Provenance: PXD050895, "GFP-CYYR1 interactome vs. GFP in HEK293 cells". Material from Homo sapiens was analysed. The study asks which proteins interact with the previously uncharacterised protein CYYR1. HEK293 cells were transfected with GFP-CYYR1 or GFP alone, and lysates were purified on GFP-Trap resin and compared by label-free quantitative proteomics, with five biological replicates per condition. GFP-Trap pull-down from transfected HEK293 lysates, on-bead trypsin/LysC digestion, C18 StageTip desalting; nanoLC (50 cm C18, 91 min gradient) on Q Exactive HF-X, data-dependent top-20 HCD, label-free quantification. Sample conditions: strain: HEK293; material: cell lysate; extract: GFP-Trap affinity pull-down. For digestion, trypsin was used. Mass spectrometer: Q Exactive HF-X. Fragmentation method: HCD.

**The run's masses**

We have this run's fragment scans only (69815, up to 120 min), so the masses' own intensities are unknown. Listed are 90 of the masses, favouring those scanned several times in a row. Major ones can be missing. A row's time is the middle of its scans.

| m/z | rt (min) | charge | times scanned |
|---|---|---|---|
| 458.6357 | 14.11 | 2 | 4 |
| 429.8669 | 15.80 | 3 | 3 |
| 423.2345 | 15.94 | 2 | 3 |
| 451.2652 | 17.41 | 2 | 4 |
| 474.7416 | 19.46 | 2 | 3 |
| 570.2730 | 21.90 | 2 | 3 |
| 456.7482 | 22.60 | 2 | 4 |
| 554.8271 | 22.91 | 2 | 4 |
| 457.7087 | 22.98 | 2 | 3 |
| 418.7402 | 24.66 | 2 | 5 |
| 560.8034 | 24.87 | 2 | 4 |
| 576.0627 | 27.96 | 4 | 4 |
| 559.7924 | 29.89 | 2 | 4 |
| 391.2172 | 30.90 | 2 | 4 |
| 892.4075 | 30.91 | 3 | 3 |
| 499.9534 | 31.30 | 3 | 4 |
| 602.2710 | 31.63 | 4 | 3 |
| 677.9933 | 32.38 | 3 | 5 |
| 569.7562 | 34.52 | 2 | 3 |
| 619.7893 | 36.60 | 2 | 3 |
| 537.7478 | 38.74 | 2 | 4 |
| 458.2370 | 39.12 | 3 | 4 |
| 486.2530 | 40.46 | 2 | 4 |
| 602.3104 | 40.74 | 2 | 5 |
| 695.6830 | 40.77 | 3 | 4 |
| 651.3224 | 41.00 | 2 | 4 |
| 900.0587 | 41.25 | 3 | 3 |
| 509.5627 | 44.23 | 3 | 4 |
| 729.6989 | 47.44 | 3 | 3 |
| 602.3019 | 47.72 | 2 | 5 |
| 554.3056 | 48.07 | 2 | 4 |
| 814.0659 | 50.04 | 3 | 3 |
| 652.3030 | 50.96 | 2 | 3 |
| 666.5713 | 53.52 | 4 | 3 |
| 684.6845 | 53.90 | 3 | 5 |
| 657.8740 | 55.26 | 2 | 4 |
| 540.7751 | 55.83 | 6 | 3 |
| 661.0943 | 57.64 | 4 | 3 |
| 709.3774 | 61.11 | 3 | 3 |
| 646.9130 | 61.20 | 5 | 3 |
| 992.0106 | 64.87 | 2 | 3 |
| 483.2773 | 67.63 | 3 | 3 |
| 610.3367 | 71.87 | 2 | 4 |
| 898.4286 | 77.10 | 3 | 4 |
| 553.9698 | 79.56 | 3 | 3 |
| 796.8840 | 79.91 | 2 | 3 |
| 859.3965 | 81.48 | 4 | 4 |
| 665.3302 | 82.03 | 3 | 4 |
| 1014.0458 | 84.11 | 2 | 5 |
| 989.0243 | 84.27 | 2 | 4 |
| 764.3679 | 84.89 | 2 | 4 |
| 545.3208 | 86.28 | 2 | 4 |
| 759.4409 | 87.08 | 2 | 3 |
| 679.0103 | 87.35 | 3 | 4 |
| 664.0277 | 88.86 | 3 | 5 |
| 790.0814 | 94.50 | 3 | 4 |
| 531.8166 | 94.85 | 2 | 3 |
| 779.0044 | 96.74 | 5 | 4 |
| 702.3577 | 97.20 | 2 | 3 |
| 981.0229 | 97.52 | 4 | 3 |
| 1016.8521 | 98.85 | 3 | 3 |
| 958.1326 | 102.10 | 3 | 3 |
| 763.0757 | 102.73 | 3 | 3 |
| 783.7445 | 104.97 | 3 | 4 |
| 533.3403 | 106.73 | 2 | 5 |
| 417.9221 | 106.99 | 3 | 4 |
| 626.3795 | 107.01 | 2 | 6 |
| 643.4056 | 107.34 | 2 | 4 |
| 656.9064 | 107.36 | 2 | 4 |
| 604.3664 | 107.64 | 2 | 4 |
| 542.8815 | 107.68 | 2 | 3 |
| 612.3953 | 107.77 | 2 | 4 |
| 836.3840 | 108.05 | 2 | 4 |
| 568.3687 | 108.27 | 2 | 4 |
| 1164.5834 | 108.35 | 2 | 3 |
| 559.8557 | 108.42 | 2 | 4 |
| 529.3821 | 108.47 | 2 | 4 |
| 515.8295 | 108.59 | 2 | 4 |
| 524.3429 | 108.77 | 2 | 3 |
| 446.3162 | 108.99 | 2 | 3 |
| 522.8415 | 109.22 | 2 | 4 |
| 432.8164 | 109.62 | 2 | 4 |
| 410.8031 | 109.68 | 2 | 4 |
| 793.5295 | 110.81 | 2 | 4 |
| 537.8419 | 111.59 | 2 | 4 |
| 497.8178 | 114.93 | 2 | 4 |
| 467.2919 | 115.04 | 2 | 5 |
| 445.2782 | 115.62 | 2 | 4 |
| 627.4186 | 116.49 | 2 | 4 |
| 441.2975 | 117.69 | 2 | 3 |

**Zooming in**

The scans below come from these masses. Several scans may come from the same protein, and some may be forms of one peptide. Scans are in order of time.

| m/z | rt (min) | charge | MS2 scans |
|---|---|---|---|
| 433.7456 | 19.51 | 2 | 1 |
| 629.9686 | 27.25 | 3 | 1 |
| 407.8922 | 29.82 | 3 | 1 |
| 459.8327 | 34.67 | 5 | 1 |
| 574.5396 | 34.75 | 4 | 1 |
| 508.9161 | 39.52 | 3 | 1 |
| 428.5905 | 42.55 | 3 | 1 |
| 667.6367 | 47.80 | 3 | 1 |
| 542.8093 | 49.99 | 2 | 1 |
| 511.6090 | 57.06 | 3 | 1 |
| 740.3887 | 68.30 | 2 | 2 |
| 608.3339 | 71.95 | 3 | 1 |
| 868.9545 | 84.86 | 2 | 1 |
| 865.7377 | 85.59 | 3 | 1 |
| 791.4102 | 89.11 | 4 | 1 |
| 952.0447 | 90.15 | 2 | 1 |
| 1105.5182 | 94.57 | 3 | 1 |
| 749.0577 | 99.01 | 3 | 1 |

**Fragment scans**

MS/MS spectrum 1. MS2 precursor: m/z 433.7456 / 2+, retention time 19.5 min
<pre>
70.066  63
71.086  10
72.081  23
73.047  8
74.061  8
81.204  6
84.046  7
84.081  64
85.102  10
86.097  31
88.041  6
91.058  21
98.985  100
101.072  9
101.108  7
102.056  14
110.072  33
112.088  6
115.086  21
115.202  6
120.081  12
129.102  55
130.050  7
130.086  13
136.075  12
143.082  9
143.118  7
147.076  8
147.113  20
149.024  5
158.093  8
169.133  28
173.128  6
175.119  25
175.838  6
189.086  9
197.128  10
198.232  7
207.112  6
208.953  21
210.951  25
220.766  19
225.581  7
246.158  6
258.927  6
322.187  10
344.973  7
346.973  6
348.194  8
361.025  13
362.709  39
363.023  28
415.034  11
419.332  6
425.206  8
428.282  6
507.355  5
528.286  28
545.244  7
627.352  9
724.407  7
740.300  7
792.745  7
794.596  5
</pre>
Top candidate: AAPVQQPR - probable
Peak annotations:
<pre>
70.066  63 <Imm-P>
71.086  10 <unassigned>
72.081  23 <Imm-V>
73.047  8 <unassigned>
74.061  8 <unassigned>
81.204  6 <unassigned>
84.046  7 <Imm-Q-NH3>
84.081  64 <unassigned>
85.102  10 <unassigned>
86.097  31 <unassigned>
88.041  6 <unassigned>
91.058  21 <unassigned>
98.985  100 <unassigned>
101.072  9 <Imm-Q>
101.108  7 <unassigned>
102.056  14 <unassigned>
110.072  33 <unassigned>
112.088  6 <Imm-R-NH3>
115.086  21 <a(2)>
115.202  6 <unassigned>
120.081  12 <unassigned>
129.102  55 <unassigned>
130.050  7 <unassigned>
130.086  13 <unassigned>
136.075  12 <unassigned>
143.082  9 <b(2)>
143.118  7 <unassigned>
147.076  8 <unassigned>
147.113  20 <unassigned>
149.024  5 <unassigned>
158.093  8 <y(1)-NH3>
169.133  28 <unassigned>
173.128  6 <unassigned>
175.119  25 <y(1)>
175.838  6 <unassigned>
189.086  9 <unassigned>
197.128  10 <unassigned>
198.232  7 <unassigned>
207.112  6 <unassigned>
208.953  21 <unassigned>
210.951  25 <unassigned>
220.766  19 <unassigned>
225.581  7 <unassigned>
246.158  6 <unassigned>
258.927  6 <unassigned>
322.187  10 <unassigned>
344.973  7 <unassigned>
346.973  6 <unassigned>
348.194  8 <unassigned>
361.025  13 <unassigned>
362.709  39 <y(6)++>
363.023  28 <unassigned>
415.034  11 <unassigned>
419.332  6 <unassigned>
425.206  8 <unassigned>
428.282  6 <unassigned>
507.355  5 <unassigned>
528.286  28 <y(4)>
545.244  7 <unassigned>
627.352  9 <y(5)>
724.407  7 <y(6)>
740.300  7 <unassigned>
792.745  7 <unassigned>
794.596  5 <unassigned>
</pre>

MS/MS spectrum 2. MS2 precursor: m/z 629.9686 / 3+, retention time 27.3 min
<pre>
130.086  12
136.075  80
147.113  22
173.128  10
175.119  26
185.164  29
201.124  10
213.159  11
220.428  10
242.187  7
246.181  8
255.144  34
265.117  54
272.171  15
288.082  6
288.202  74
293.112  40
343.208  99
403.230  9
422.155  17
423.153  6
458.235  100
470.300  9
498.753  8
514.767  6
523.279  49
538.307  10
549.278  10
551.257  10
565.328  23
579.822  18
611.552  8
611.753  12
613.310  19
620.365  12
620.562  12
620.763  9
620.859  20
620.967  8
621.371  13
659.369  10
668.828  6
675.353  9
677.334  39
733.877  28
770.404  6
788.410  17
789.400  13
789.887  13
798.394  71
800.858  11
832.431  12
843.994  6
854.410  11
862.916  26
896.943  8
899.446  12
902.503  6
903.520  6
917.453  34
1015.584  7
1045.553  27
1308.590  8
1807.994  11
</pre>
Top candidate: YEELQQTAGRHGDDLR - secure
Peak annotations:
<pre>
130.086  12 <unassigned>
136.075  80 <Imm-Y>
147.113  22 <unassigned>
173.128  10 <unassigned>
175.119  26 <y(1)>
185.164  29 <unassigned>
201.124  10 <unassigned>
213.159  11 <unassigned>
220.428  10 <unassigned>
242.187  7 <unassigned>
246.181  8 <unassigned>
255.144  34 <unassigned>
265.117  54 <a(2)>
272.171  15 <unassigned>
288.082  6 <int. GDD>
288.202  74 <y(2)>
293.112  40 <b(2)>
343.208  99 <unassigned>
403.230  9 <y(3)>
422.155  17 <b(3)>
423.153  6 <unassigned>
458.235  100 <unassigned>
470.300  9 <unassigned>
498.753  8 <y(9)++>
514.767  6 <unassigned>
523.279  49 <unassigned>
538.307  10 <unassigned>
549.278  10 <y(10)++>
551.257  10 <unassigned>
565.328  23 <unassigned>
579.822  18 <unassigned>
611.552  8 <unassigned>
611.753  12 <unassigned>
613.310  19 <y(11)++>
620.365  12 <unassigned>
620.562  12 <unassigned>
620.763  9 <unassigned>
620.859  20 <unassigned>
620.967  8 <unassigned>
621.371  13 <unassigned>
659.369  10 <unassigned>
668.828  6 <y(12)-NH3++>
675.353  9 <unassigned>
677.334  39 <y(12)++>
733.877  28 <y(13)++>
770.404  6 <unassigned>
788.410  17 <unassigned>
789.400  13 <y(14)-H2O++>
789.887  13 <y(14)-NH3++>
798.394  71 <y(14)++>
800.858  11 <b(14)++>
832.431  12 <unassigned>
843.994  6 <unassigned>
854.410  11 <y(15)-NH3++>
862.916  26 <y(15)++>
896.943  8 <unassigned>
899.446  12 <unassigned>
902.503  6 <unassigned>
903.520  6 <unassigned>
917.453  34 <unassigned>
1015.584  7 <unassigned>
1045.553  27 <unassigned>
1308.590  8 <unassigned>
1807.994  11 <unassigned>
</pre>
Likely co-fragmented peptide: VLKEEGNELVK (2+), giving y(1) 147.113, b(2) 213.159, y(2) 246.181, b(4) 470.300, y(6) 659.369, b(7) 770.404, y(7) 788.410, b(8) 899.446, y(8) 917.453, y(9) 1045.553

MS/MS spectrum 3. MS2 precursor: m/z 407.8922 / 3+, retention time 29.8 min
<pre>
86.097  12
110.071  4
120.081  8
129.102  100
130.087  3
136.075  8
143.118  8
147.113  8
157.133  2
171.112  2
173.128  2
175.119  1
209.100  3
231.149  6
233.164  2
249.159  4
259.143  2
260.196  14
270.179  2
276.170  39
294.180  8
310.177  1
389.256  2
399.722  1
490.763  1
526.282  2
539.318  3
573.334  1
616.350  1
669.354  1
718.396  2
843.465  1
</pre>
Top candidate: GLAHYLKEYK - probable
Peak annotations:
<pre>
86.097  12 <Imm-L/I>
110.071  4 <Imm-H>
120.081  8 <unassigned>
129.102  100 <y(1)-H2O>
130.087  3 <y(1)-NH3>
136.075  8 <Imm-Y>
143.118  8 <a(2)>
147.113  8 <y(1)>
157.133  2 <unassigned>
171.112  2 <b(2)>
173.128  2 <unassigned>
175.119  1 <unassigned>
209.100  3 <unassigned>
231.149  6 <unassigned>
233.164  2 <unassigned>
249.159  4 <unassigned>
259.143  2 <unassigned>
260.196  14 <unassigned>
270.179  2 <unassigned>
276.170  39 <unassigned>
294.180  8 <unassigned>
310.177  1 <y(2)>
389.256  2 <unassigned>
399.722  1 <unassigned>
490.763  1 <y(7)++>
526.282  2 <y(8)++>
539.318  3 <unassigned>
573.334  1 <unassigned>
616.350  1 <unassigned>
669.354  1 <unassigned>
718.396  2 <unassigned>
843.465  1 <y(6)>
</pre>

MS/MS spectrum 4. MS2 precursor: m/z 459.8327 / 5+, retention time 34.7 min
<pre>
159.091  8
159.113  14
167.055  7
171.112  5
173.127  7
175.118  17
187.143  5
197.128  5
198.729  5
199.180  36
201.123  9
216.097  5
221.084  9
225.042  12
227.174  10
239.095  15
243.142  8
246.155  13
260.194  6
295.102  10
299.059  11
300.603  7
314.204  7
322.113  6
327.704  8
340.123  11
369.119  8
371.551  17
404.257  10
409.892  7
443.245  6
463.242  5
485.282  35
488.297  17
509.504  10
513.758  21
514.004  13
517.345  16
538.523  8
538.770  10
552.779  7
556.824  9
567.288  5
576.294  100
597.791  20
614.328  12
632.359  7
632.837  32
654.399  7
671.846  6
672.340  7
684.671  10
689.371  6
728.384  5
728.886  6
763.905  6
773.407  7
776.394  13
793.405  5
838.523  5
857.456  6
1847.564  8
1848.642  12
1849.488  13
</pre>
Top candidate: SGVSDHWALDDHHALHLTRK - secure
Peak annotations:
<pre>
159.091  8 <Imm-W>
159.113  14 <unassigned>
167.055  7 <unassigned>
171.112  5 <unassigned>
173.127  7 <unassigned>
175.118  17 <unassigned>
187.143  5 <unassigned>
197.128  5 <unassigned>
198.729  5 <unassigned>
199.180  36 <unassigned>
201.123  9 <unassigned>
216.097  5 <unassigned>
221.084  9 <unassigned>
225.042  12 <unassigned>
227.174  10 <unassigned>
239.095  15 <unassigned>
243.142  8 <unassigned>
246.155  13 <unassigned>
260.194  6 <unassigned>
295.102  10 <unassigned>
299.059  11 <unassigned>
300.603  7 <unassigned>
314.204  7 <unassigned>
322.113  6 <unassigned>
327.704  8 <y(5)++>
340.123  11 <unassigned>
369.119  8 <unassigned>
371.551  17 <y(9)+++>
404.257  10 <y(3)>
409.892  7 <y(10)+++>
443.245  6 <unassigned>
463.242  5 <unassigned>
485.282  35 <unassigned>
488.297  17 <y(8)++>
509.504  10 <unassigned>
513.758  21 <unassigned>
514.004  13 <unassigned>
517.345  16 <y(4)>
538.523  8 <unassigned>
538.770  10 <unassigned>
552.779  7 <unassigned>
556.824  9 <y(9)++>
567.288  5 <unassigned>
576.294  100 <unassigned>
597.791  20 <unassigned>
614.328  12 <y(10)++>
632.359  7 <unassigned>
632.837  32 <unassigned>
654.399  7 <y(5)>
671.846  6 <y(11)++>
672.340  7 <unassigned>
684.671  10 <y(17)+++>
689.371  6 <unassigned>
728.384  5 <y(12)++>
728.886  6 <y(12)++ 13C>
763.905  6 <y(13)++>
773.407  7 <unassigned>
776.394  13 <unassigned>
793.405  5 <unassigned>
838.523  5 <y(7)>
857.456  6 <unassigned>
1847.564  8 <unassigned>
1848.642  12 <unassigned>
1849.488  13 <unassigned>
</pre>

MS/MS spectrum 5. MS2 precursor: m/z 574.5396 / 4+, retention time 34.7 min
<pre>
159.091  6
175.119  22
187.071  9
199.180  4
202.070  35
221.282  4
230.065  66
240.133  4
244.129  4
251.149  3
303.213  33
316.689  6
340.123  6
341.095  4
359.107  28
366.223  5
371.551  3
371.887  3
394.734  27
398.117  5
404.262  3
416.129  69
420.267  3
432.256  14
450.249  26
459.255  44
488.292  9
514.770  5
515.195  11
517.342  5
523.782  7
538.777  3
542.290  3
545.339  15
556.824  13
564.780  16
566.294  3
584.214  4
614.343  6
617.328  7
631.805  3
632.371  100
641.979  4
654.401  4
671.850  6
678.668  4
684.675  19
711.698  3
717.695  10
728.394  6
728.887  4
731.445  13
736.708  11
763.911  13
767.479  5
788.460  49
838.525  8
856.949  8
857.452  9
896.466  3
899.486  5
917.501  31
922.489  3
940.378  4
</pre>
The same neutral mass as scan 4, in a different charge state and at about the same time. Shared peaks include scan 4's y(8)++, y(9)++, y(9)+++, y(10)++, y(11)++, y(12)++, y(13)++ and y(17)+++.
Top candidate: SGVSDHWALDDHHALHLTRK - secure
Peak annotations:
<pre>
159.091  6 <Imm-W>
175.119  22 <unassigned>
187.071  9 <unassigned>
199.180  4 <unassigned>
202.070  35 <unassigned>
221.282  4 <unassigned>
230.065  66 <unassigned>
240.133  4 <unassigned>
244.129  4 <b(3)>
251.149  3 <unassigned>
303.213  33 <y(2)>
316.689  6 <unassigned>
340.123  6 <int. SDH>
341.095  4 <unassigned>
359.107  28 <unassigned>
366.223  5 <unassigned>
371.551  3 <y(9)+++>
371.887  3 <y(9)+++ 13C>
394.734  27 <unassigned>
398.117  5 <unassigned>
404.262  3 <y(3)>
416.129  69 <unassigned>
420.267  3 <unassigned>
432.256  14 <unassigned>
450.249  26 <unassigned>
459.255  44 <unassigned>
488.292  9 <y(8)++>
514.770  5 <unassigned>
515.195  11 <unassigned>
517.342  5 <y(4)>
523.782  7 <unassigned>
538.777  3 <unassigned>
542.290  3 <unassigned>
545.339  15 <unassigned>
556.824  13 <y(9)++>
564.780  16 <unassigned>
566.294  3 <unassigned>
584.214  4 <unassigned>
614.343  6 <y(10)++>
617.328  7 <y(15)+++>
631.805  3 <unassigned>
632.371  100 <unassigned>
641.979  4 <unassigned>
654.401  4 <y(5)>
671.850  6 <y(11)++>
678.668  4 <unassigned>
684.675  19 <y(17)+++>
711.698  3 <unassigned>
717.695  10 <y(18)+++>
728.394  6 <y(12)++>
728.887  4 <unassigned>
731.445  13 <unassigned>
736.708  11 <y(19)+++>
763.911  13 <y(13)++>
767.479  5 <y(6)>
788.460  49 <unassigned>
838.525  8 <y(7)>
856.949  8 <y(14)++>
857.452  9 <y(14)++ 13C>
896.466  3 <unassigned>
899.486  5 <unassigned>
917.501  31 <unassigned>
922.489  3 <unassigned>
940.378  4 <unassigned>
</pre>

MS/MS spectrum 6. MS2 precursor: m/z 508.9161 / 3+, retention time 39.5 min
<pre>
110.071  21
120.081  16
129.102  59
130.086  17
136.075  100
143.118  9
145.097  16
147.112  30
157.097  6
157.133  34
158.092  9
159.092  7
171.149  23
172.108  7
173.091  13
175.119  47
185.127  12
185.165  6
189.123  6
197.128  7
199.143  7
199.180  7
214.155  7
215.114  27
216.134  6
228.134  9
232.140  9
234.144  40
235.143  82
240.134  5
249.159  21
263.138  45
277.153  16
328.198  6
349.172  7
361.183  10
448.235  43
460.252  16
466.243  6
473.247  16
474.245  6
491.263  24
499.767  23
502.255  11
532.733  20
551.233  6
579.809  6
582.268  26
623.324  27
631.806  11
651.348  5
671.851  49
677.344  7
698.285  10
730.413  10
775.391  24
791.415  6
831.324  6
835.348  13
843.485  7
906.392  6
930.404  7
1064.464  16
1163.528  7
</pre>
Top candidate: VYVVGTAHFSDDSK - secure
Peak annotations:
<pre>
110.071  21 <Imm-H>
120.081  16 <Imm-F>
129.102  59 <y(1)-H2O>
130.086  17 <y(1)-NH3>
136.075  100 <Imm-Y>
143.118  9 <unassigned>
145.097  16 <int. TA-CO>
147.112  30 <y(1)>
157.097  6 <int. VG>
157.133  34 <unassigned>
158.092  9 <unassigned>
159.092  7 <unassigned>
171.149  23 <int. VV-CO>
172.108  7 <unassigned>
173.091  13 <int. TA>
175.119  47 <unassigned>
185.127  12 <unassigned>
185.165  6 <unassigned>
189.123  6 <unassigned>
197.128  7 <unassigned>
199.143  7 <int. VV>
199.180  7 <unassigned>
214.155  7 <unassigned>
215.114  27 <unassigned>
216.134  6 <y(2)-H2O>
228.134  9 <unassigned>
232.140  9 <unassigned>
234.144  40 <y(2)>
235.143  82 <a(2)>
240.134  5 <unassigned>
249.159  21 <unassigned>
263.138  45 <b(2)>
277.153  16 <unassigned>
328.198  6 <unassigned>
349.172  7 <y(3)>
361.183  10 <unassigned>
448.235  43 <unassigned>
460.252  16 <unassigned>
466.243  6 <unassigned>
473.247  16 <unassigned>
474.245  6 <unassigned>
491.263  24 <unassigned>
499.767  23 <unassigned>
502.255  11 <unassigned>
532.733  20 <y(10)++>
551.233  6 <y(5)>
579.809  6 <unassigned>
582.268  26 <y(11)++>
623.324  27 <unassigned>
631.806  11 <y(12)++>
651.348  5 <unassigned>
671.851  49 <unassigned>
677.344  7 <unassigned>
698.285  10 <unassigned>
730.413  10 <unassigned>
775.391  24 <unassigned>
791.415  6 <unassigned>
831.324  6 <unassigned>
835.348  13 <y(7)>
843.485  7 <unassigned>
906.392  6 <y(8)>
930.404  7 <unassigned>
1064.464  16 <y(10)>
1163.528  7 <y(11)>
</pre>

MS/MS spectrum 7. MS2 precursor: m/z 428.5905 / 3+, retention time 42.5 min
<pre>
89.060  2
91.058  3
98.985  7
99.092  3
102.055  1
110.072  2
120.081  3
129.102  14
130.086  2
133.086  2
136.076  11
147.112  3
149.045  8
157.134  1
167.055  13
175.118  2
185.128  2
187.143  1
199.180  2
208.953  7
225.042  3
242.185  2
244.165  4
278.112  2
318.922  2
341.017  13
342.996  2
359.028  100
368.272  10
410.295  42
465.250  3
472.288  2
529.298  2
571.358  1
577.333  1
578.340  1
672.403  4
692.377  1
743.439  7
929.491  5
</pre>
Top candidate: ILKPTDENLLK - probable
Peak annotations:
<pre>
89.060  2 <unassigned>
91.058  3 <unassigned>
98.985  7 <unassigned>
99.092  3 <unassigned>
102.055  1 <Imm-E>
110.072  2 <unassigned>
120.081  3 <unassigned>
129.102  14 <y(1)-H2O>
130.086  2 <y(1)-NH3>
133.086  2 <unassigned>
136.076  11 <unassigned>
147.112  3 <y(1)>
149.045  8 <unassigned>
157.134  1 <unassigned>
167.055  13 <unassigned>
175.118  2 <unassigned>
185.128  2 <unassigned>
187.143  1 <y(3)++>
199.180  2 <a(2)>
208.953  7 <unassigned>
225.042  3 <unassigned>
242.185  2 <y(2)-H2O>
244.165  4 <y(4)++>
278.112  2 <unassigned>
318.922  2 <unassigned>
341.017  13 <unassigned>
342.996  2 <unassigned>
359.028  100 <unassigned>
368.272  10 <unassigned>
410.295  42 <unassigned>
465.250  3 <y(8)++>
472.288  2 <unassigned>
529.298  2 <y(9)++>
571.358  1 <unassigned>
577.333  1 <unassigned>
578.340  1 <unassigned>
672.403  4 <unassigned>
692.377  1 <unassigned>
743.439  7 <unassigned>
929.491  5 <y(8)>
</pre>

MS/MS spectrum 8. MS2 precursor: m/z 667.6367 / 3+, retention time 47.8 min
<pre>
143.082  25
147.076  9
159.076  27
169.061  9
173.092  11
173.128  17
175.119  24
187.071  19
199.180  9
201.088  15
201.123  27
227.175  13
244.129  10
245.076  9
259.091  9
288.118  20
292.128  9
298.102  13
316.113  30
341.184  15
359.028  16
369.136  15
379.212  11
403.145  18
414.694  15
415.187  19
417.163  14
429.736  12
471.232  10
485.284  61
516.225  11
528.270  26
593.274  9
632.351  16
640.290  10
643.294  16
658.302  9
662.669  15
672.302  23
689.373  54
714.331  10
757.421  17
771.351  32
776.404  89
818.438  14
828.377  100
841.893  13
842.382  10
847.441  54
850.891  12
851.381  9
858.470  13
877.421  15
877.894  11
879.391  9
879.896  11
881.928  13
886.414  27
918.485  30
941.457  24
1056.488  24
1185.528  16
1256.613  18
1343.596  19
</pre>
Top candidate: AATGEEVSAEDLGGADLHCR - secure
Peak annotations:
<pre>
143.082  25 <b(2)>
147.076  9 <unassigned>
159.076  27 <unassigned>
169.061  9 <unassigned>
173.092  11 <unassigned>
173.128  17 <unassigned>
175.119  24 <y(1)>
187.071  19 <unassigned>
199.180  9 <unassigned>
201.088  15 <unassigned>
201.123  27 <unassigned>
227.175  13 <unassigned>
244.129  10 <b(3)>
245.076  9 <unassigned>
259.091  9 <unassigned>
288.118  20 <int. TGE>
292.128  9 <unassigned>
298.102  13 <int. GEE-H2O>
316.113  30 <int. GEE>
341.184  15 <unassigned>
359.028  16 <unassigned>
369.136  15 <unassigned>
379.212  11 <unassigned>
403.145  18 <int. SAED>
414.694  15 <y(8)++>
415.187  19 <y(3)>
417.163  14 <int. TGEE>
429.736  12 <unassigned>
471.232  10 <y(9)++>
485.284  61 <unassigned>
516.225  11 <unassigned>
528.270  26 <y(4)>
593.274  9 <y(11)++>
632.351  16 <unassigned>
640.290  10 <b(7)-H2O>
643.294  16 <y(5)>
658.302  9 <b(7)>
662.669  15 <unassigned>
672.302  23 <y(13)++>
689.373  54 <unassigned>
714.331  10 <y(6)>
757.421  17 <unassigned>
771.351  32 <y(7)>
776.404  89 <unassigned>
818.438  14 <unassigned>
828.377  100 <y(8)>
841.893  13 <unassigned>
842.382  10 <unassigned>
847.441  54 <unassigned>
850.891  12 <unassigned>
851.381  9 <unassigned>
858.470  13 <unassigned>
877.421  15 <unassigned>
877.894  11 <unassigned>
879.391  9 <y(17)++>
879.896  11 <y(17)++ 13C>
881.928  13 <unassigned>
886.414  27 <unassigned>
918.485  30 <unassigned>
941.457  24 <y(9)>
1056.488  24 <y(10)>
1185.528  16 <y(11)>
1256.613  18 <unassigned>
1343.596  19 <y(13)>
</pre>

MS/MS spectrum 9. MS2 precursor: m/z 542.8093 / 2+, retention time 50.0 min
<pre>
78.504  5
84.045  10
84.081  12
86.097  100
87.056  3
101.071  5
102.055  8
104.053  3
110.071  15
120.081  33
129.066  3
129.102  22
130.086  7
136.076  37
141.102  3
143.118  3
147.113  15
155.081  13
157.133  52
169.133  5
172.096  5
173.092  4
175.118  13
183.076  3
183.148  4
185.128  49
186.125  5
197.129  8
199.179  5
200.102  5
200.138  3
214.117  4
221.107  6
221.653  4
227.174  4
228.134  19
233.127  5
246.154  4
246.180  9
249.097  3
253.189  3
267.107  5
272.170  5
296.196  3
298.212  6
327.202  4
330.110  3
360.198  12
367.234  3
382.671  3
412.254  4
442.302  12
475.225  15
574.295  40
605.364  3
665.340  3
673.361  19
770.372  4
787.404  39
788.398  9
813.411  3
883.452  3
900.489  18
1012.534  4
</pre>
Top candidate: ALLNVVDNAR - secure
Peak annotations:
<pre>
78.504  5 <unassigned>
84.045  10 <unassigned>
84.081  12 <unassigned>
86.097  100 <Imm-L/I>
87.056  3 <Imm-N>
101.071  5 <unassigned>
102.055  8 <unassigned>
104.053  3 <unassigned>
110.071  15 <unassigned>
120.081  33 <unassigned>
129.066  3 <unassigned>
129.102  22 <unassigned>
130.086  7 <unassigned>
136.076  37 <unassigned>
141.102  3 <unassigned>
143.118  3 <unassigned>
147.113  15 <unassigned>
155.081  13 <unassigned>
157.133  52 <a(2)>
169.133  5 <unassigned>
172.096  5 <unassigned>
173.092  4 <unassigned>
175.118  13 <y(1)>
183.076  3 <unassigned>
183.148  4 <unassigned>
185.128  49 <b(2)>
186.125  5 <int. NV-CO>
197.129  8 <unassigned>
199.179  5 <int. LL-CO>
200.102  5 <unassigned>
200.138  3 <int. LN-CO>
214.117  4 <int. NV>
221.107  6 <unassigned>
221.653  4 <unassigned>
227.174  4 <int. LL>
228.134  19 <int. LN>
233.127  5 <unassigned>
246.154  4 <y(2)>
246.180  9 <unassigned>
249.097  3 <unassigned>
253.189  3 <unassigned>
267.107  5 <unassigned>
272.170  5 <unassigned>
296.196  3 <unassigned>
298.212  6 <b(3)>
327.202  4 <int. LNV>
330.110  3 <unassigned>
360.198  12 <y(3)>
367.234  3 <unassigned>
382.671  3 <unassigned>
412.254  4 <b(4)>
442.302  12 <unassigned>
475.225  15 <y(4)>
574.295  40 <y(5)>
605.364  3 <unassigned>
665.340  3 <unassigned>
673.361  19 <y(6)>
770.372  4 <y(7)-NH3>
787.404  39 <y(7)>
788.398  9 <unassigned>
813.411  3 <unassigned>
883.452  3 <unassigned>
900.489  18 <y(8)>
1012.534  4 <unassigned>
</pre>

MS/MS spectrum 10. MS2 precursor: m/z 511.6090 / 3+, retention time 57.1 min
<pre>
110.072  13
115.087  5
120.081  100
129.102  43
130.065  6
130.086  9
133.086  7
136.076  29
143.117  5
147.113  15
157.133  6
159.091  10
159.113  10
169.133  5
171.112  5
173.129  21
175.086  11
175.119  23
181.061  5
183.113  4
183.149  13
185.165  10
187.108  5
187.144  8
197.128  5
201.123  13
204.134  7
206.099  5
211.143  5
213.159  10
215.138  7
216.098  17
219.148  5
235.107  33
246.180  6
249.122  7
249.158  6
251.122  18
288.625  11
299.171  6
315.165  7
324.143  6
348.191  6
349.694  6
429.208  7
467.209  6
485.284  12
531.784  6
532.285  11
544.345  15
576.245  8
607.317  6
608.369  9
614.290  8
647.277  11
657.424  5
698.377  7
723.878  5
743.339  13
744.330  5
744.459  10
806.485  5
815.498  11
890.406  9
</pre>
Top candidate: SQNVM[+15.9949]AAASIANIVK - secure
Peak annotations:
<pre>
110.072  13 <unassigned>
115.087  5 <unassigned>
120.081  100 <unassigned>
129.102  43 <y(1)-H2O>
130.065  6 <unassigned>
130.086  9 <y(1)-NH3>
133.086  7 <unassigned>
136.076  29 <unassigned>
143.117  5 <unassigned>
147.113  15 <y(1)>
157.133  6 <unassigned>
159.091  10 <unassigned>
159.113  10 <unassigned>
169.133  5 <unassigned>
171.112  5 <unassigned>
173.129  21 <unassigned>
175.086  11 <unassigned>
175.119  23 <unassigned>
181.061  5 <unassigned>
183.113  4 <unassigned>
183.149  13 <unassigned>
185.165  10 <unassigned>
187.108  5 <unassigned>
187.144  8 <unassigned>
197.128  5 <unassigned>
201.123  13 <unassigned>
204.134  7 <unassigned>
206.099  5 <unassigned>
211.143  5 <unassigned>
213.159  10 <unassigned>
215.138  7 <unassigned>
216.098  17 <b(2)>
219.148  5 <unassigned>
235.107  33 <unassigned>
246.180  6 <y(2)>
249.122  7 <unassigned>
249.158  6 <unassigned>
251.122  18 <unassigned>
288.625  11 <unassigned>
299.171  6 <unassigned>
315.165  7 <unassigned>
324.143  6 <unassigned>
348.191  6 <unassigned>
349.694  6 <unassigned>
429.208  7 <b(4)>
467.209  6 <unassigned>
485.284  12 <unassigned>
531.784  6 <unassigned>
532.285  11 <unassigned>
544.345  15 <y(5)>
576.245  8 <b(5)>
607.317  6 <unassigned>
608.369  9 <unassigned>
614.290  8 <unassigned>
647.277  11 <b(6)>
657.424  5 <y(6)>
698.377  7 <unassigned>
723.878  5 <unassigned>
743.339  13 <unassigned>
744.330  5 <unassigned>
744.459  10 <y(7)>
806.485  5 <unassigned>
815.498  11 <y(8)>
890.406  9 <unassigned>
</pre>

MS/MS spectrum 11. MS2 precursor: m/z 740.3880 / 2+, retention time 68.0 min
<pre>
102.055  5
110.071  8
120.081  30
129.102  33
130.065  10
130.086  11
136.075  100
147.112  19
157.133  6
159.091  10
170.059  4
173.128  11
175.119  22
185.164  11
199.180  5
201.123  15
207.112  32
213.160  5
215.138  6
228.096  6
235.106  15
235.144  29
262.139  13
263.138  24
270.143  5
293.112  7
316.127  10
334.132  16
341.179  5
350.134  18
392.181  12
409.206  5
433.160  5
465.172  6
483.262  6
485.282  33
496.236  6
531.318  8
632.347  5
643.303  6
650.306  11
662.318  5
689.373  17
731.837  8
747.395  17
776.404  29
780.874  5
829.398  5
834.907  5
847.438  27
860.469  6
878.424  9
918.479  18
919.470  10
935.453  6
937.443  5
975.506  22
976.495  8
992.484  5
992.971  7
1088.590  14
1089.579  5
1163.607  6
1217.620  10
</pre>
Top candidate: VYEIDITDASVVR - secure
Peak annotations:
<pre>
102.055  5 <Imm-E>
110.071  8 <unassigned>
120.081  30 <unassigned>
129.102  33 <unassigned>
130.065  10 <unassigned>
130.086  11 <unassigned>
136.075  100 <Imm-Y>
147.112  19 <unassigned>
157.133  6 <unassigned>
159.091  10 <unassigned>
170.059  4 <unassigned>
173.128  11 <unassigned>
175.119  22 <y(1)>
185.164  11 <unassigned>
199.180  5 <unassigned>
201.123  15 <unassigned>
207.112  32 <unassigned>
213.160  5 <unassigned>
215.138  6 <unassigned>
228.096  6 <unassigned>
235.106  15 <unassigned>
235.144  29 <a(2)>
262.139  13 <unassigned>
263.138  24 <b(2)>
270.143  5 <unassigned>
293.112  7 <unassigned>
316.127  10 <unassigned>
334.132  16 <unassigned>
341.179  5 <unassigned>
350.134  18 <unassigned>
392.181  12 <b(3)>
409.206  5 <unassigned>
433.160  5 <unassigned>
465.172  6 <unassigned>
483.262  6 <unassigned>
485.282  33 <unassigned>
496.236  6 <unassigned>
531.318  8 <y(5)>
632.347  5 <unassigned>
643.303  6 <unassigned>
650.306  11 <unassigned>
662.318  5 <unassigned>
689.373  17 <unassigned>
731.837  8 <unassigned>
747.395  17 <y(7)>
776.404  29 <unassigned>
780.874  5 <unassigned>
829.398  5 <unassigned>
834.907  5 <unassigned>
847.438  27 <unassigned>
860.469  6 <y(8)>
878.424  9 <unassigned>
918.479  18 <unassigned>
919.470  10 <unassigned>
935.453  6 <unassigned>
937.443  5 <unassigned>
975.506  22 <y(9)>
976.495  8 <unassigned>
992.484  5 <unassigned>
992.971  7 <unassigned>
1088.590  14 <y(10)>
1089.579  5 <unassigned>
1163.607  6 <unassigned>
1217.620  10 <y(11)>
</pre>

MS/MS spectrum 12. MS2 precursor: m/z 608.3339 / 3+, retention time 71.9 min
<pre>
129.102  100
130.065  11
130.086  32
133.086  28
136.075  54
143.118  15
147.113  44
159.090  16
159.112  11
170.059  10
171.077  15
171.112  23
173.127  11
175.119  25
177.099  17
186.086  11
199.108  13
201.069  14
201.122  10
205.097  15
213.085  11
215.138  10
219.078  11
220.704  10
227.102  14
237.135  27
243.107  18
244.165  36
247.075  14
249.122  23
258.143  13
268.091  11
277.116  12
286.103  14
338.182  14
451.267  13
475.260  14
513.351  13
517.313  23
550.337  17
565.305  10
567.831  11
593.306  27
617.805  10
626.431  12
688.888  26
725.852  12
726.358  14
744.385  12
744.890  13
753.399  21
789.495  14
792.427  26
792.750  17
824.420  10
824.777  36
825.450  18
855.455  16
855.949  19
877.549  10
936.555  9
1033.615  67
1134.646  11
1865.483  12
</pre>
Top candidate: LGFEGGQTPFYIRIPK - secure
Peak annotations:
<pre>
129.102  100 <y(1)-H2O>
130.065  11 <unassigned>
130.086  32 <y(1)-NH3>
133.086  28 <unassigned>
136.075  54 <Imm-Y>
143.118  15 <a(2)>
147.113  44 <y(1)>
159.090  16 <unassigned>
159.112  11 <unassigned>
170.059  10 <unassigned>
171.077  15 <unassigned>
171.112  23 <b(2)>
173.127  11 <unassigned>
175.119  25 <unassigned>
177.099  17 <unassigned>
186.086  11 <unassigned>
199.108  13 <unassigned>
201.069  14 <unassigned>
201.122  10 <unassigned>
205.097  15 <unassigned>
213.085  11 <unassigned>
215.138  10 <unassigned>
219.078  11 <unassigned>
220.704  10 <unassigned>
227.102  14 <unassigned>
237.135  27 <unassigned>
243.107  18 <int. GGQ>
244.165  36 <y(2)>
247.075  14 <unassigned>
249.122  23 <unassigned>
258.143  13 <unassigned>
268.091  11 <unassigned>
277.116  12 <unassigned>
286.103  14 <unassigned>
338.182  14 <unassigned>
451.267  13 <unassigned>
475.260  14 <unassigned>
513.351  13 <y(4)>
517.313  23 <y(8)++>
550.337  17 <unassigned>
565.305  10 <unassigned>
567.831  11 <y(9)++>
593.306  27 <unassigned>
617.805  10 <unassigned>
626.431  12 <y(5)>
688.888  26 <y(12)++>
725.852  12 <unassigned>
726.358  14 <unassigned>
744.385  12 <unassigned>
744.890  13 <y(13)-NH3++>
753.399  21 <y(13)++>
789.495  14 <y(6)>
792.427  26 <unassigned>
792.750  17 <unassigned>
824.420  10 <unassigned>
824.777  36 <unassigned>
825.450  18 <unassigned>
855.455  16 <y(15)++>
855.949  19 <unassigned>
877.549  10 <unassigned>
936.555  9 <y(7)>
1033.615  67 <y(8)>
1134.646  11 <y(9)>
1865.483  12 <unassigned>
</pre>

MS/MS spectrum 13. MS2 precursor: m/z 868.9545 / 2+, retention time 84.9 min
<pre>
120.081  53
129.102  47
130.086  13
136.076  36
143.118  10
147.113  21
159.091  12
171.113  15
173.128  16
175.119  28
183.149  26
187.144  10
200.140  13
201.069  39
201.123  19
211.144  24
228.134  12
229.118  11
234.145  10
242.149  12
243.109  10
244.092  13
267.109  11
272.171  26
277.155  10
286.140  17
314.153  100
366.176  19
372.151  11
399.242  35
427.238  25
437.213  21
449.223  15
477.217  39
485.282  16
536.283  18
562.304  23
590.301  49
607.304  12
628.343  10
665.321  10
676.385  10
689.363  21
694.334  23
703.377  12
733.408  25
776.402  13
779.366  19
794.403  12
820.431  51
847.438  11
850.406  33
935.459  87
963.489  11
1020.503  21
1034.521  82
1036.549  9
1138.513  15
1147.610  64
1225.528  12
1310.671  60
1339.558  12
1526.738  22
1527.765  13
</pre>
Top candidate: LPCIYLVDSGGAYLPR - secure
Peak annotations:
<pre>
120.081  53 <unassigned>
129.102  47 <unassigned>
130.086  13 <unassigned>
136.076  36 <Imm-Y>
143.118  10 <unassigned>
147.113  21 <unassigned>
159.091  12 <unassigned>
171.113  15 <unassigned>
173.128  16 <unassigned>
175.119  28 <y(1)>
183.149  26 <a(2)>
187.144  10 <unassigned>
200.140  13 <unassigned>
201.069  39 <int. PC>
201.123  19 <unassigned>
211.144  24 <b(2)>
228.134  12 <unassigned>
229.118  11 <unassigned>
234.145  10 <unassigned>
242.149  12 <unassigned>
243.109  10 <unassigned>
244.092  13 <unassigned>
267.109  11 <unassigned>
272.171  26 <y(2)>
277.155  10 <int. IY>
286.140  17 <unassigned>
314.153  100 <b(3)>
366.176  19 <unassigned>
372.151  11 <unassigned>
399.242  35 <a(4)>
427.238  25 <b(4)>
437.213  21 <unassigned>
449.223  15 <unassigned>
477.217  39 <int. PCIY>
485.282  16 <unassigned>
536.283  18 <unassigned>
562.304  23 <a(5)>
590.301  49 <b(5)>
607.304  12 <unassigned>
628.343  10 <unassigned>
665.321  10 <unassigned>
676.385  10 <unassigned>
689.363  21 <unassigned>
694.334  23 <unassigned>
703.377  12 <unassigned>
733.408  25 <unassigned>
776.402  13 <unassigned>
779.366  19 <unassigned>
794.403  12 <unassigned>
820.431  51 <y(8)>
847.438  11 <unassigned>
850.406  33 <unassigned>
935.459  87 <y(9)>
963.489  11 <unassigned>
1020.503  21 <unassigned>
1034.521  82 <y(10)>
1036.549  9 <unassigned>
1138.513  15 <unassigned>
1147.610  64 <y(11)>
1225.528  12 <unassigned>
1310.671  60 <y(12)>
1339.558  12 <unassigned>
1526.738  22 <unassigned>
1527.765  13 <unassigned>
</pre>

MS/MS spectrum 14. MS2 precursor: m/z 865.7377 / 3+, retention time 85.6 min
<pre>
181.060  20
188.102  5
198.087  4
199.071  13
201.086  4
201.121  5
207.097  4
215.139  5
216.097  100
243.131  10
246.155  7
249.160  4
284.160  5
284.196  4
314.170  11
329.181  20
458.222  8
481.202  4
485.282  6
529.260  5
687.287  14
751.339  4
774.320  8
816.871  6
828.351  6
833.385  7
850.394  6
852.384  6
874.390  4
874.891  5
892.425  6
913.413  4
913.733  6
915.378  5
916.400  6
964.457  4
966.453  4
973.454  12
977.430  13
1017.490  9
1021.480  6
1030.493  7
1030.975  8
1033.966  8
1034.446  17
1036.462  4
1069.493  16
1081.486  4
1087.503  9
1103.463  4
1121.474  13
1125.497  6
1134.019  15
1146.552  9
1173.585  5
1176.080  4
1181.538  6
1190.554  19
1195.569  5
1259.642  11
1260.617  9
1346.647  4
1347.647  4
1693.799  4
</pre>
Top candidate: SQLEAIFLRDWDSPYSHDLDTS - probable
Peak annotations:
<pre>
181.060  20 <unassigned>
188.102  5 <a(2)>
198.087  4 <b(2)-H2O>
199.071  13 <b(2)-NH3>
201.086  4 <int. EA>
201.121  5 <unassigned>
207.097  4 <y(2)>
215.139  5 <int. LE-CO>
216.097  100 <b(2)>
243.131  10 <int. LE>
246.155  7 <unassigned>
249.160  4 <unassigned>
284.160  5 <unassigned>
284.196  4 <unassigned>
314.170  11 <int. LEA>
329.181  20 <b(3)>
458.222  8 <b(4)>
481.202  4 <int. HDLD>
485.282  6 <unassigned>
529.260  5 <b(5)>
687.287  14 <y(6)>
751.339  4 <unassigned>
774.320  8 <y(7)>
816.871  6 <unassigned>
828.351  6 <unassigned>
833.385  7 <unassigned>
850.394  6 <unassigned>
852.384  6 <unassigned>
874.390  4 <unassigned>
874.891  5 <unassigned>
892.425  6 <unassigned>
913.413  4 <unassigned>
913.733  6 <unassigned>
915.378  5 <unassigned>
916.400  6 <unassigned>
964.457  4 <unassigned>
966.453  4 <unassigned>
973.454  12 <unassigned>
977.430  13 <y(16)++>
1017.490  9 <unassigned>
1021.480  6 <unassigned>
1030.493  7 <unassigned>
1030.975  8 <unassigned>
1033.966  8 <y(17)++>
1034.446  17 <y(9)>
1036.462  4 <unassigned>
1069.493  16 <y(18)++>
1081.486  4 <unassigned>
1087.503  9 <unassigned>
1103.463  4 <y(10)-H2O>
1121.474  13 <y(10)>
1125.497  6 <y(19)-NH3++>
1134.019  15 <y(19)++>
1146.552  9 <unassigned>
1173.585  5 <unassigned>
1176.080  4 <unassigned>
1181.538  6 <y(20)-H2O++>
1190.554  19 <y(20)++>
1195.569  5 <unassigned>
1259.642  11 <unassigned>
1260.617  9 <unassigned>
1346.647  4 <unassigned>
1347.647  4 <unassigned>
1693.799  4 <unassigned>
</pre>

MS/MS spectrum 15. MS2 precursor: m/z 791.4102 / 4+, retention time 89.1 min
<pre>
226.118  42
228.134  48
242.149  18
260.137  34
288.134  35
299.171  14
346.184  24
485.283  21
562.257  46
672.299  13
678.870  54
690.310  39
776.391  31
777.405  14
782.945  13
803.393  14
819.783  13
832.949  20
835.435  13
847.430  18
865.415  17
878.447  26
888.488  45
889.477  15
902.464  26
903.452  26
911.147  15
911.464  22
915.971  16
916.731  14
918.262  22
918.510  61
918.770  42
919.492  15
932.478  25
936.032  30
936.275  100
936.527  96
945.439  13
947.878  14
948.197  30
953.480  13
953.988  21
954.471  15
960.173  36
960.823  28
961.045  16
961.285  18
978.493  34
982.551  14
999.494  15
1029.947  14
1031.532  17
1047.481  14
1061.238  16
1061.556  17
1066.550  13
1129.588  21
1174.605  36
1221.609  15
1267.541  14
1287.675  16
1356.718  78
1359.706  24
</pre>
Top candidate: NIAQIAVVMGSCTAGGAYVPAMADENIIVRK - uncertain
Peak annotations:
<pre>
226.118  42 <unassigned>
228.134  48 <b(2)>
242.149  18 <unassigned>
260.137  34 <unassigned>
288.134  35 <unassigned>
299.171  14 <b(3)>
346.184  24 <unassigned>
485.283  21 <unassigned>
562.257  46 <unassigned>
672.299  13 <unassigned>
678.870  54 <y(12)++>
690.310  39 <unassigned>
776.391  31 <unassigned>
777.405  14 <unassigned>
782.945  13 <unassigned>
803.393  14 <unassigned>
819.783  13 <unassigned>
832.949  20 <unassigned>
835.435  13 <unassigned>
847.430  18 <unassigned>
865.415  17 <unassigned>
878.447  26 <unassigned>
888.488  45 <unassigned>
889.477  15 <unassigned>
902.464  26 <y(17)++>
903.452  26 <unassigned>
911.147  15 <unassigned>
911.464  22 <unassigned>
915.971  16 <unassigned>
916.731  14 <unassigned>
918.262  22 <unassigned>
918.510  61 <unassigned>
918.770  42 <unassigned>
919.492  15 <unassigned>
932.478  25 <unassigned>
936.032  30 <unassigned>
936.275  100 <unassigned>
936.527  96 <unassigned>
945.439  13 <unassigned>
947.878  14 <unassigned>
948.197  30 <unassigned>
953.480  13 <unassigned>
953.988  21 <unassigned>
954.471  15 <unassigned>
960.173  36 <unassigned>
960.823  28 <unassigned>
961.045  16 <unassigned>
961.285  18 <unassigned>
978.493  34 <unassigned>
982.551  14 <unassigned>
999.494  15 <unassigned>
1029.947  14 <unassigned>
1031.532  17 <unassigned>
1047.481  14 <unassigned>
1061.238  16 <unassigned>
1061.556  17 <unassigned>
1066.550  13 <unassigned>
1129.588  21 <unassigned>
1174.605  36 <unassigned>
1221.609  15 <unassigned>
1267.541  14 <unassigned>
1287.675  16 <unassigned>
1356.718  78 <y(12)>
1359.706  24 <y(27)-H2O++>
</pre>
Likely co-fragmented peptide: ELDALGHELPVLAPQWEGYDELQTDGNR (4+), giving y(3) 346.184, y(5) 562.257, y(6) 690.310, y(7) 803.393, b(9) 978.493, b(11) 1174.605

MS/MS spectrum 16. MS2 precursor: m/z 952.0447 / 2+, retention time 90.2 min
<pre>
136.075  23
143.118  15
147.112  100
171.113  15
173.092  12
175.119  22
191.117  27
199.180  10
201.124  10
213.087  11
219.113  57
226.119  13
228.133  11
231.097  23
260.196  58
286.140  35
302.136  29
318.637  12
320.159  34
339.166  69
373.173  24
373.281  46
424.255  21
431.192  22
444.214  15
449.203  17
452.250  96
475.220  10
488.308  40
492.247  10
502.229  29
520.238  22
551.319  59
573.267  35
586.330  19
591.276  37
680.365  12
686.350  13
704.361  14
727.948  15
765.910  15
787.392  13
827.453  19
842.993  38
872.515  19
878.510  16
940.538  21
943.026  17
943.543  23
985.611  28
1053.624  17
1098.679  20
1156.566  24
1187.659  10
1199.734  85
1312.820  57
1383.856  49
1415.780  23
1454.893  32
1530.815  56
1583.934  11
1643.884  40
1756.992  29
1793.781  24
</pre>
Top candidate: FATEAAITILRIDDLIK - secure
Peak annotations:
<pre>
136.075  23 <unassigned>
143.118  15 <unassigned>
147.112  100 <y(1)>
171.113  15 <unassigned>
173.092  12 <int. AT>
175.119  22 <unassigned>
191.117  27 <a(2)>
199.180  10 <unassigned>
201.124  10 <unassigned>
213.087  11 <int. TE-H2O>
219.113  57 <b(2)>
226.119  13 <unassigned>
228.133  11 <unassigned>
231.097  23 <int. TE>
260.196  58 <y(2)>
286.140  35 <unassigned>
302.136  29 <int. ATE>
318.637  12 <unassigned>
320.159  34 <b(3)>
339.166  69 <unassigned>
373.173  24 <int. ATEA>
373.281  46 <y(3)>
424.255  21 <unassigned>
431.192  22 <b(4)-H2O>
444.214  15 <unassigned>
449.203  17 <b(4)>
452.250  96 <unassigned>
475.220  10 <unassigned>
488.308  40 <y(4)>
492.247  10 <a(5)>
502.229  29 <b(5)-H2O>
520.238  22 <b(5)>
551.319  59 <unassigned>
573.267  35 <b(6)-H2O>
586.330  19 <unassigned>
591.276  37 <b(6)>
680.365  12 <unassigned>
686.350  13 <b(7)-H2O>
704.361  14 <b(7)>
727.948  15 <y(13)++>
765.910  15 <b(14)++>
787.392  13 <b(8)-H2O>
827.453  19 <unassigned>
842.993  38 <y(15)++>
872.515  19 <y(7)>
878.510  16 <y(16)++>
940.538  21 <unassigned>
943.026  17 <unassigned>
943.543  23 <precursor-NH3++>
985.611  28 <y(8)>
1053.624  17 <unassigned>
1098.679  20 <y(9)>
1156.566  24 <unassigned>
1187.659  10 <unassigned>
1199.734  85 <y(10)>
1312.820  57 <y(11)>
1383.856  49 <y(12)>
1415.780  23 <b(13)>
1454.893  32 <y(13)>
1530.815  56 <b(14)>
1583.934  11 <y(14)>
1643.884  40 <b(15)>
1756.992  29 <b(16)>
1793.781  24 <unassigned>
</pre>

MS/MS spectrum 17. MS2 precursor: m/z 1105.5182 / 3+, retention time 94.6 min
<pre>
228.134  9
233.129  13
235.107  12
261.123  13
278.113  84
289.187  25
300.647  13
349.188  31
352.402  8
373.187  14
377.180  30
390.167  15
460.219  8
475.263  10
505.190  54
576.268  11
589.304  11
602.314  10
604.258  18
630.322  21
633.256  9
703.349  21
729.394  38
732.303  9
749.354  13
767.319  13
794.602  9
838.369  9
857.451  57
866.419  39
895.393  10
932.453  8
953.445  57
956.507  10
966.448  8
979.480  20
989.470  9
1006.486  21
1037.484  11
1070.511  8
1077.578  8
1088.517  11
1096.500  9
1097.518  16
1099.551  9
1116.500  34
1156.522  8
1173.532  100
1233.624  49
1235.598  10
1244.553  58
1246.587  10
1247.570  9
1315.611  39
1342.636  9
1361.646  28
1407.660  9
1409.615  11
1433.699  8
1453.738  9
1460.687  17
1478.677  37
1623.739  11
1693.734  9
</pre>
Top candidate: GGYVPQFSGLVQPYEDVYAAGYSYNNWAAK - secure
Peak annotations:
<pre>
228.134  9 <int. VQ>
233.129  13 <int. PY-CO>
235.107  12 <int. FS>
261.123  13 <int. PY>
278.113  84 <b(3)>
289.187  25 <y(3)>
300.647  13 <unassigned>
349.188  31 <a(4)>
352.402  8 <unassigned>
373.187  14 <int. PQF>
377.180  30 <b(4)>
390.167  15 <int. PYE>
460.219  8 <int. PQFS>
475.263  10 <y(4)>
505.190  54 <int. PYED>
576.268  11 <unassigned>
589.304  11 <y(5)>
602.314  10 <unassigned>
604.258  18 <int. PYEDV>
630.322  21 <int. PQFSGL>
633.256  9 <unassigned>
703.349  21 <y(6)>
729.394  38 <unassigned>
732.303  9 <unassigned>
749.354  13 <b(7)>
767.319  13 <int. PYEDVY>
794.602  9 <unassigned>
838.369  9 <y(15)-NH3++>
857.451  57 <unassigned>
866.419  39 <y(7)>
895.393  10 <unassigned>
932.453  8 <unassigned>
953.445  57 <y(8)>
956.507  10 <unassigned>
966.448  8 <unassigned>
979.480  20 <unassigned>
989.470  9 <b(10)-NH3>
1006.486  21 <b(10)>
1037.484  11 <unassigned>
1070.511  8 <unassigned>
1077.578  8 <unassigned>
1088.517  11 <unassigned>
1096.500  9 <y(19)-H2O++>
1097.518  16 <unassigned>
1099.551  9 <unassigned>
1116.500  34 <y(9)>
1156.522  8 <y(10)-NH3>
1173.532  100 <y(10)>
1233.624  49 <b(12)>
1235.598  10 <unassigned>
1244.553  58 <y(11)>
1246.587  10 <unassigned>
1247.570  9 <unassigned>
1315.611  39 <y(12)>
1342.636  9 <unassigned>
1361.646  28 <unassigned>
1407.660  9 <unassigned>
1409.615  11 <unassigned>
1433.699  8 <unassigned>
1453.738  9 <unassigned>
1460.687  17 <y(13)-H2O>
1478.677  37 <y(13)>
1623.739  11 <unassigned>
1693.734  9 <unassigned>
</pre>

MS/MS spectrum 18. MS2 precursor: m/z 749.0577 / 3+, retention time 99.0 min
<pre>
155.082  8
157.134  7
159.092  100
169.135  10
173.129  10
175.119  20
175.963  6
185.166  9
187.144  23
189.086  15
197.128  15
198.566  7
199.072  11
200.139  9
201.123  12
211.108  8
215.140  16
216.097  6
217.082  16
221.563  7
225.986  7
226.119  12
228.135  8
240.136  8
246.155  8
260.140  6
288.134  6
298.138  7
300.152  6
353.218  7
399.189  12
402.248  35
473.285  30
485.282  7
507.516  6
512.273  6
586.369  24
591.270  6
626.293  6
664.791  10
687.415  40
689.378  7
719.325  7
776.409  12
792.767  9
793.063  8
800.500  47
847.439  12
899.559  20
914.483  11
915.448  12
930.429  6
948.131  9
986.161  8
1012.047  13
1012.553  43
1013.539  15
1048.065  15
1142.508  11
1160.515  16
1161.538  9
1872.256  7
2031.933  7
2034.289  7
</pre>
Top candidate: DTAEKQWAETWVLTLAGVAR - secure
Peak annotations:
<pre>
155.082  8 <unassigned>
157.134  7 <unassigned>
159.092  100 <Imm-W>
169.135  10 <unassigned>
173.129  10 <unassigned>
175.119  20 <y(1)>
175.963  6 <unassigned>
185.166  9 <unassigned>
187.144  23 <int. LT-CO>
189.086  15 <a(2)>
197.128  15 <int. LT-H2O>
198.566  7 <unassigned>
199.072  11 <b(2)-H2O>
200.139  9 <unassigned>
201.123  12 <unassigned>
211.108  8 <unassigned>
215.140  16 <int. LT>
216.097  6 <unassigned>
217.082  16 <b(2)>
221.563  7 <unassigned>
225.986  7 <unassigned>
226.119  12 <unassigned>
228.135  8 <int. AGV>
240.136  8 <unassigned>
246.155  8 <y(2)>
260.140  6 <int. TW-CO>
288.134  6 <int. TW>
298.138  7 <unassigned>
300.152  6 <unassigned>
353.218  7 <unassigned>
399.189  12 <unassigned>
402.248  35 <y(4)>
473.285  30 <y(5)>
485.282  7 <unassigned>
507.516  6 <unassigned>
512.273  6 <unassigned>
586.369  24 <y(6)>
591.270  6 <unassigned>
626.293  6 <unassigned>
664.791  10 <b(11)-H2O++>
687.415  40 <y(7)>
689.378  7 <unassigned>
719.325  7 <unassigned>
776.409  12 <unassigned>
792.767  9 <unassigned>
793.063  8 <unassigned>
800.500  47 <y(8)>
847.439  12 <unassigned>
899.559  20 <y(9)>
914.483  11 <unassigned>
915.448  12 <unassigned>
930.429  6 <b(8)>
948.131  9 <unassigned>
986.161  8 <unassigned>
1012.047  13 <unassigned>
1012.553  43 <unassigned>
1013.539  15 <unassigned>
1048.065  15 <unassigned>
1142.508  11 <b(10)-H2O>
1160.515  16 <b(10)>
1161.538  9 <unassigned>
1872.256  7 <unassigned>
2031.933  7 <unassigned>
2034.289  7 <unassigned>
</pre>

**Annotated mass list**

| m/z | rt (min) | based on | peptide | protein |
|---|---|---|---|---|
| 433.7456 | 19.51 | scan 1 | AAPVQQPR | CCNA2 |
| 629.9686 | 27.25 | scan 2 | YEELQQTAGRHGDDLR | KRT5 (or a close relative), a contaminant |
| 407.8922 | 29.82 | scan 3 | GLAHYLKEYK | TCEAL4 |
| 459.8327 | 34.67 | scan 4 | SGVSDHWALDDHHALHLTRK | MCCC2 |
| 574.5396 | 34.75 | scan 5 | SGVSDHWALDDHHALHLTRK | MCCC2 |
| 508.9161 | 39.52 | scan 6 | VYVVGTAHFSDDSK | TRABD |
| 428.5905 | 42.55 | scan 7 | ILKPTDENLLK | MRPL15 |
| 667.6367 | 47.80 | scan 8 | AATGEEVSAEDLGGADLHCR | MCCC2 |
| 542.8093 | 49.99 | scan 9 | ALLNVVDNAR | PLD3 |
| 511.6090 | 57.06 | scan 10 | SQNVM[+15.9949]AAASIANIVK | TCP1 |
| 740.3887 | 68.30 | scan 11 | VYEIDITDASVVR | WDR70 |
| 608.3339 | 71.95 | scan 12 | LGFEGGQTPFYIRIPK | MRPL15 |
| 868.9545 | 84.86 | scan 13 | LPCIYLVDSGGAYLPR | MCCC2 |
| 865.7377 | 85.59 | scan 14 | SQLEAIFLRDWDSPYSHDLDTS | PLD3 |
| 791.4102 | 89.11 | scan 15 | NIAQIAVVMGSCTAGGAYVPAMADENIIVRK (uncertain) | MCCC2, if the peptide is right |
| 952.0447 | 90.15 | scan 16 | FATEAAITILRIDDLIK | TCP1 |
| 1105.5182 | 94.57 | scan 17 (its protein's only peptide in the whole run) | GGYVPQFSGLVQPYEDVYAAGYSYNNWAAK | PITX1 (rests on one peptide) |
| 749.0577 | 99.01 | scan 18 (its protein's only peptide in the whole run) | DTAEKQWAETWVLTLAGVAR | MON2 (rests on one peptide) |

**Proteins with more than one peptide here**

- Scans 4, 5, 8 and 13: 3 peptides of Methylcrotonoyl-CoA carboxylase beta chain, mitochondrial (MCCC2, Q9HCC0). These scans cover residues 165-180, 249-268 and 270-289 of its 563 residues. Scan 15 may belong here too.
- Scans 7 and 12: 2 peptides of Large ribosomal subunit protein uL15m (MRPL15, Q9P015). These scans cover residues 65-80 and 282-292 of its 296 residues.
- Scans 9 and 14: 2 peptides of 5'-3' exonuclease PLD3 (PLD3, Q8IV08). These scans cover residues 310-319 and 458-479 of its 490 residues.
- Scans 10 and 16: 2 peptides of T-complex protein 1 subunit alpha (TCP1, P17987). These scans cover residues 19-33 and 516-532 of its 556 residues.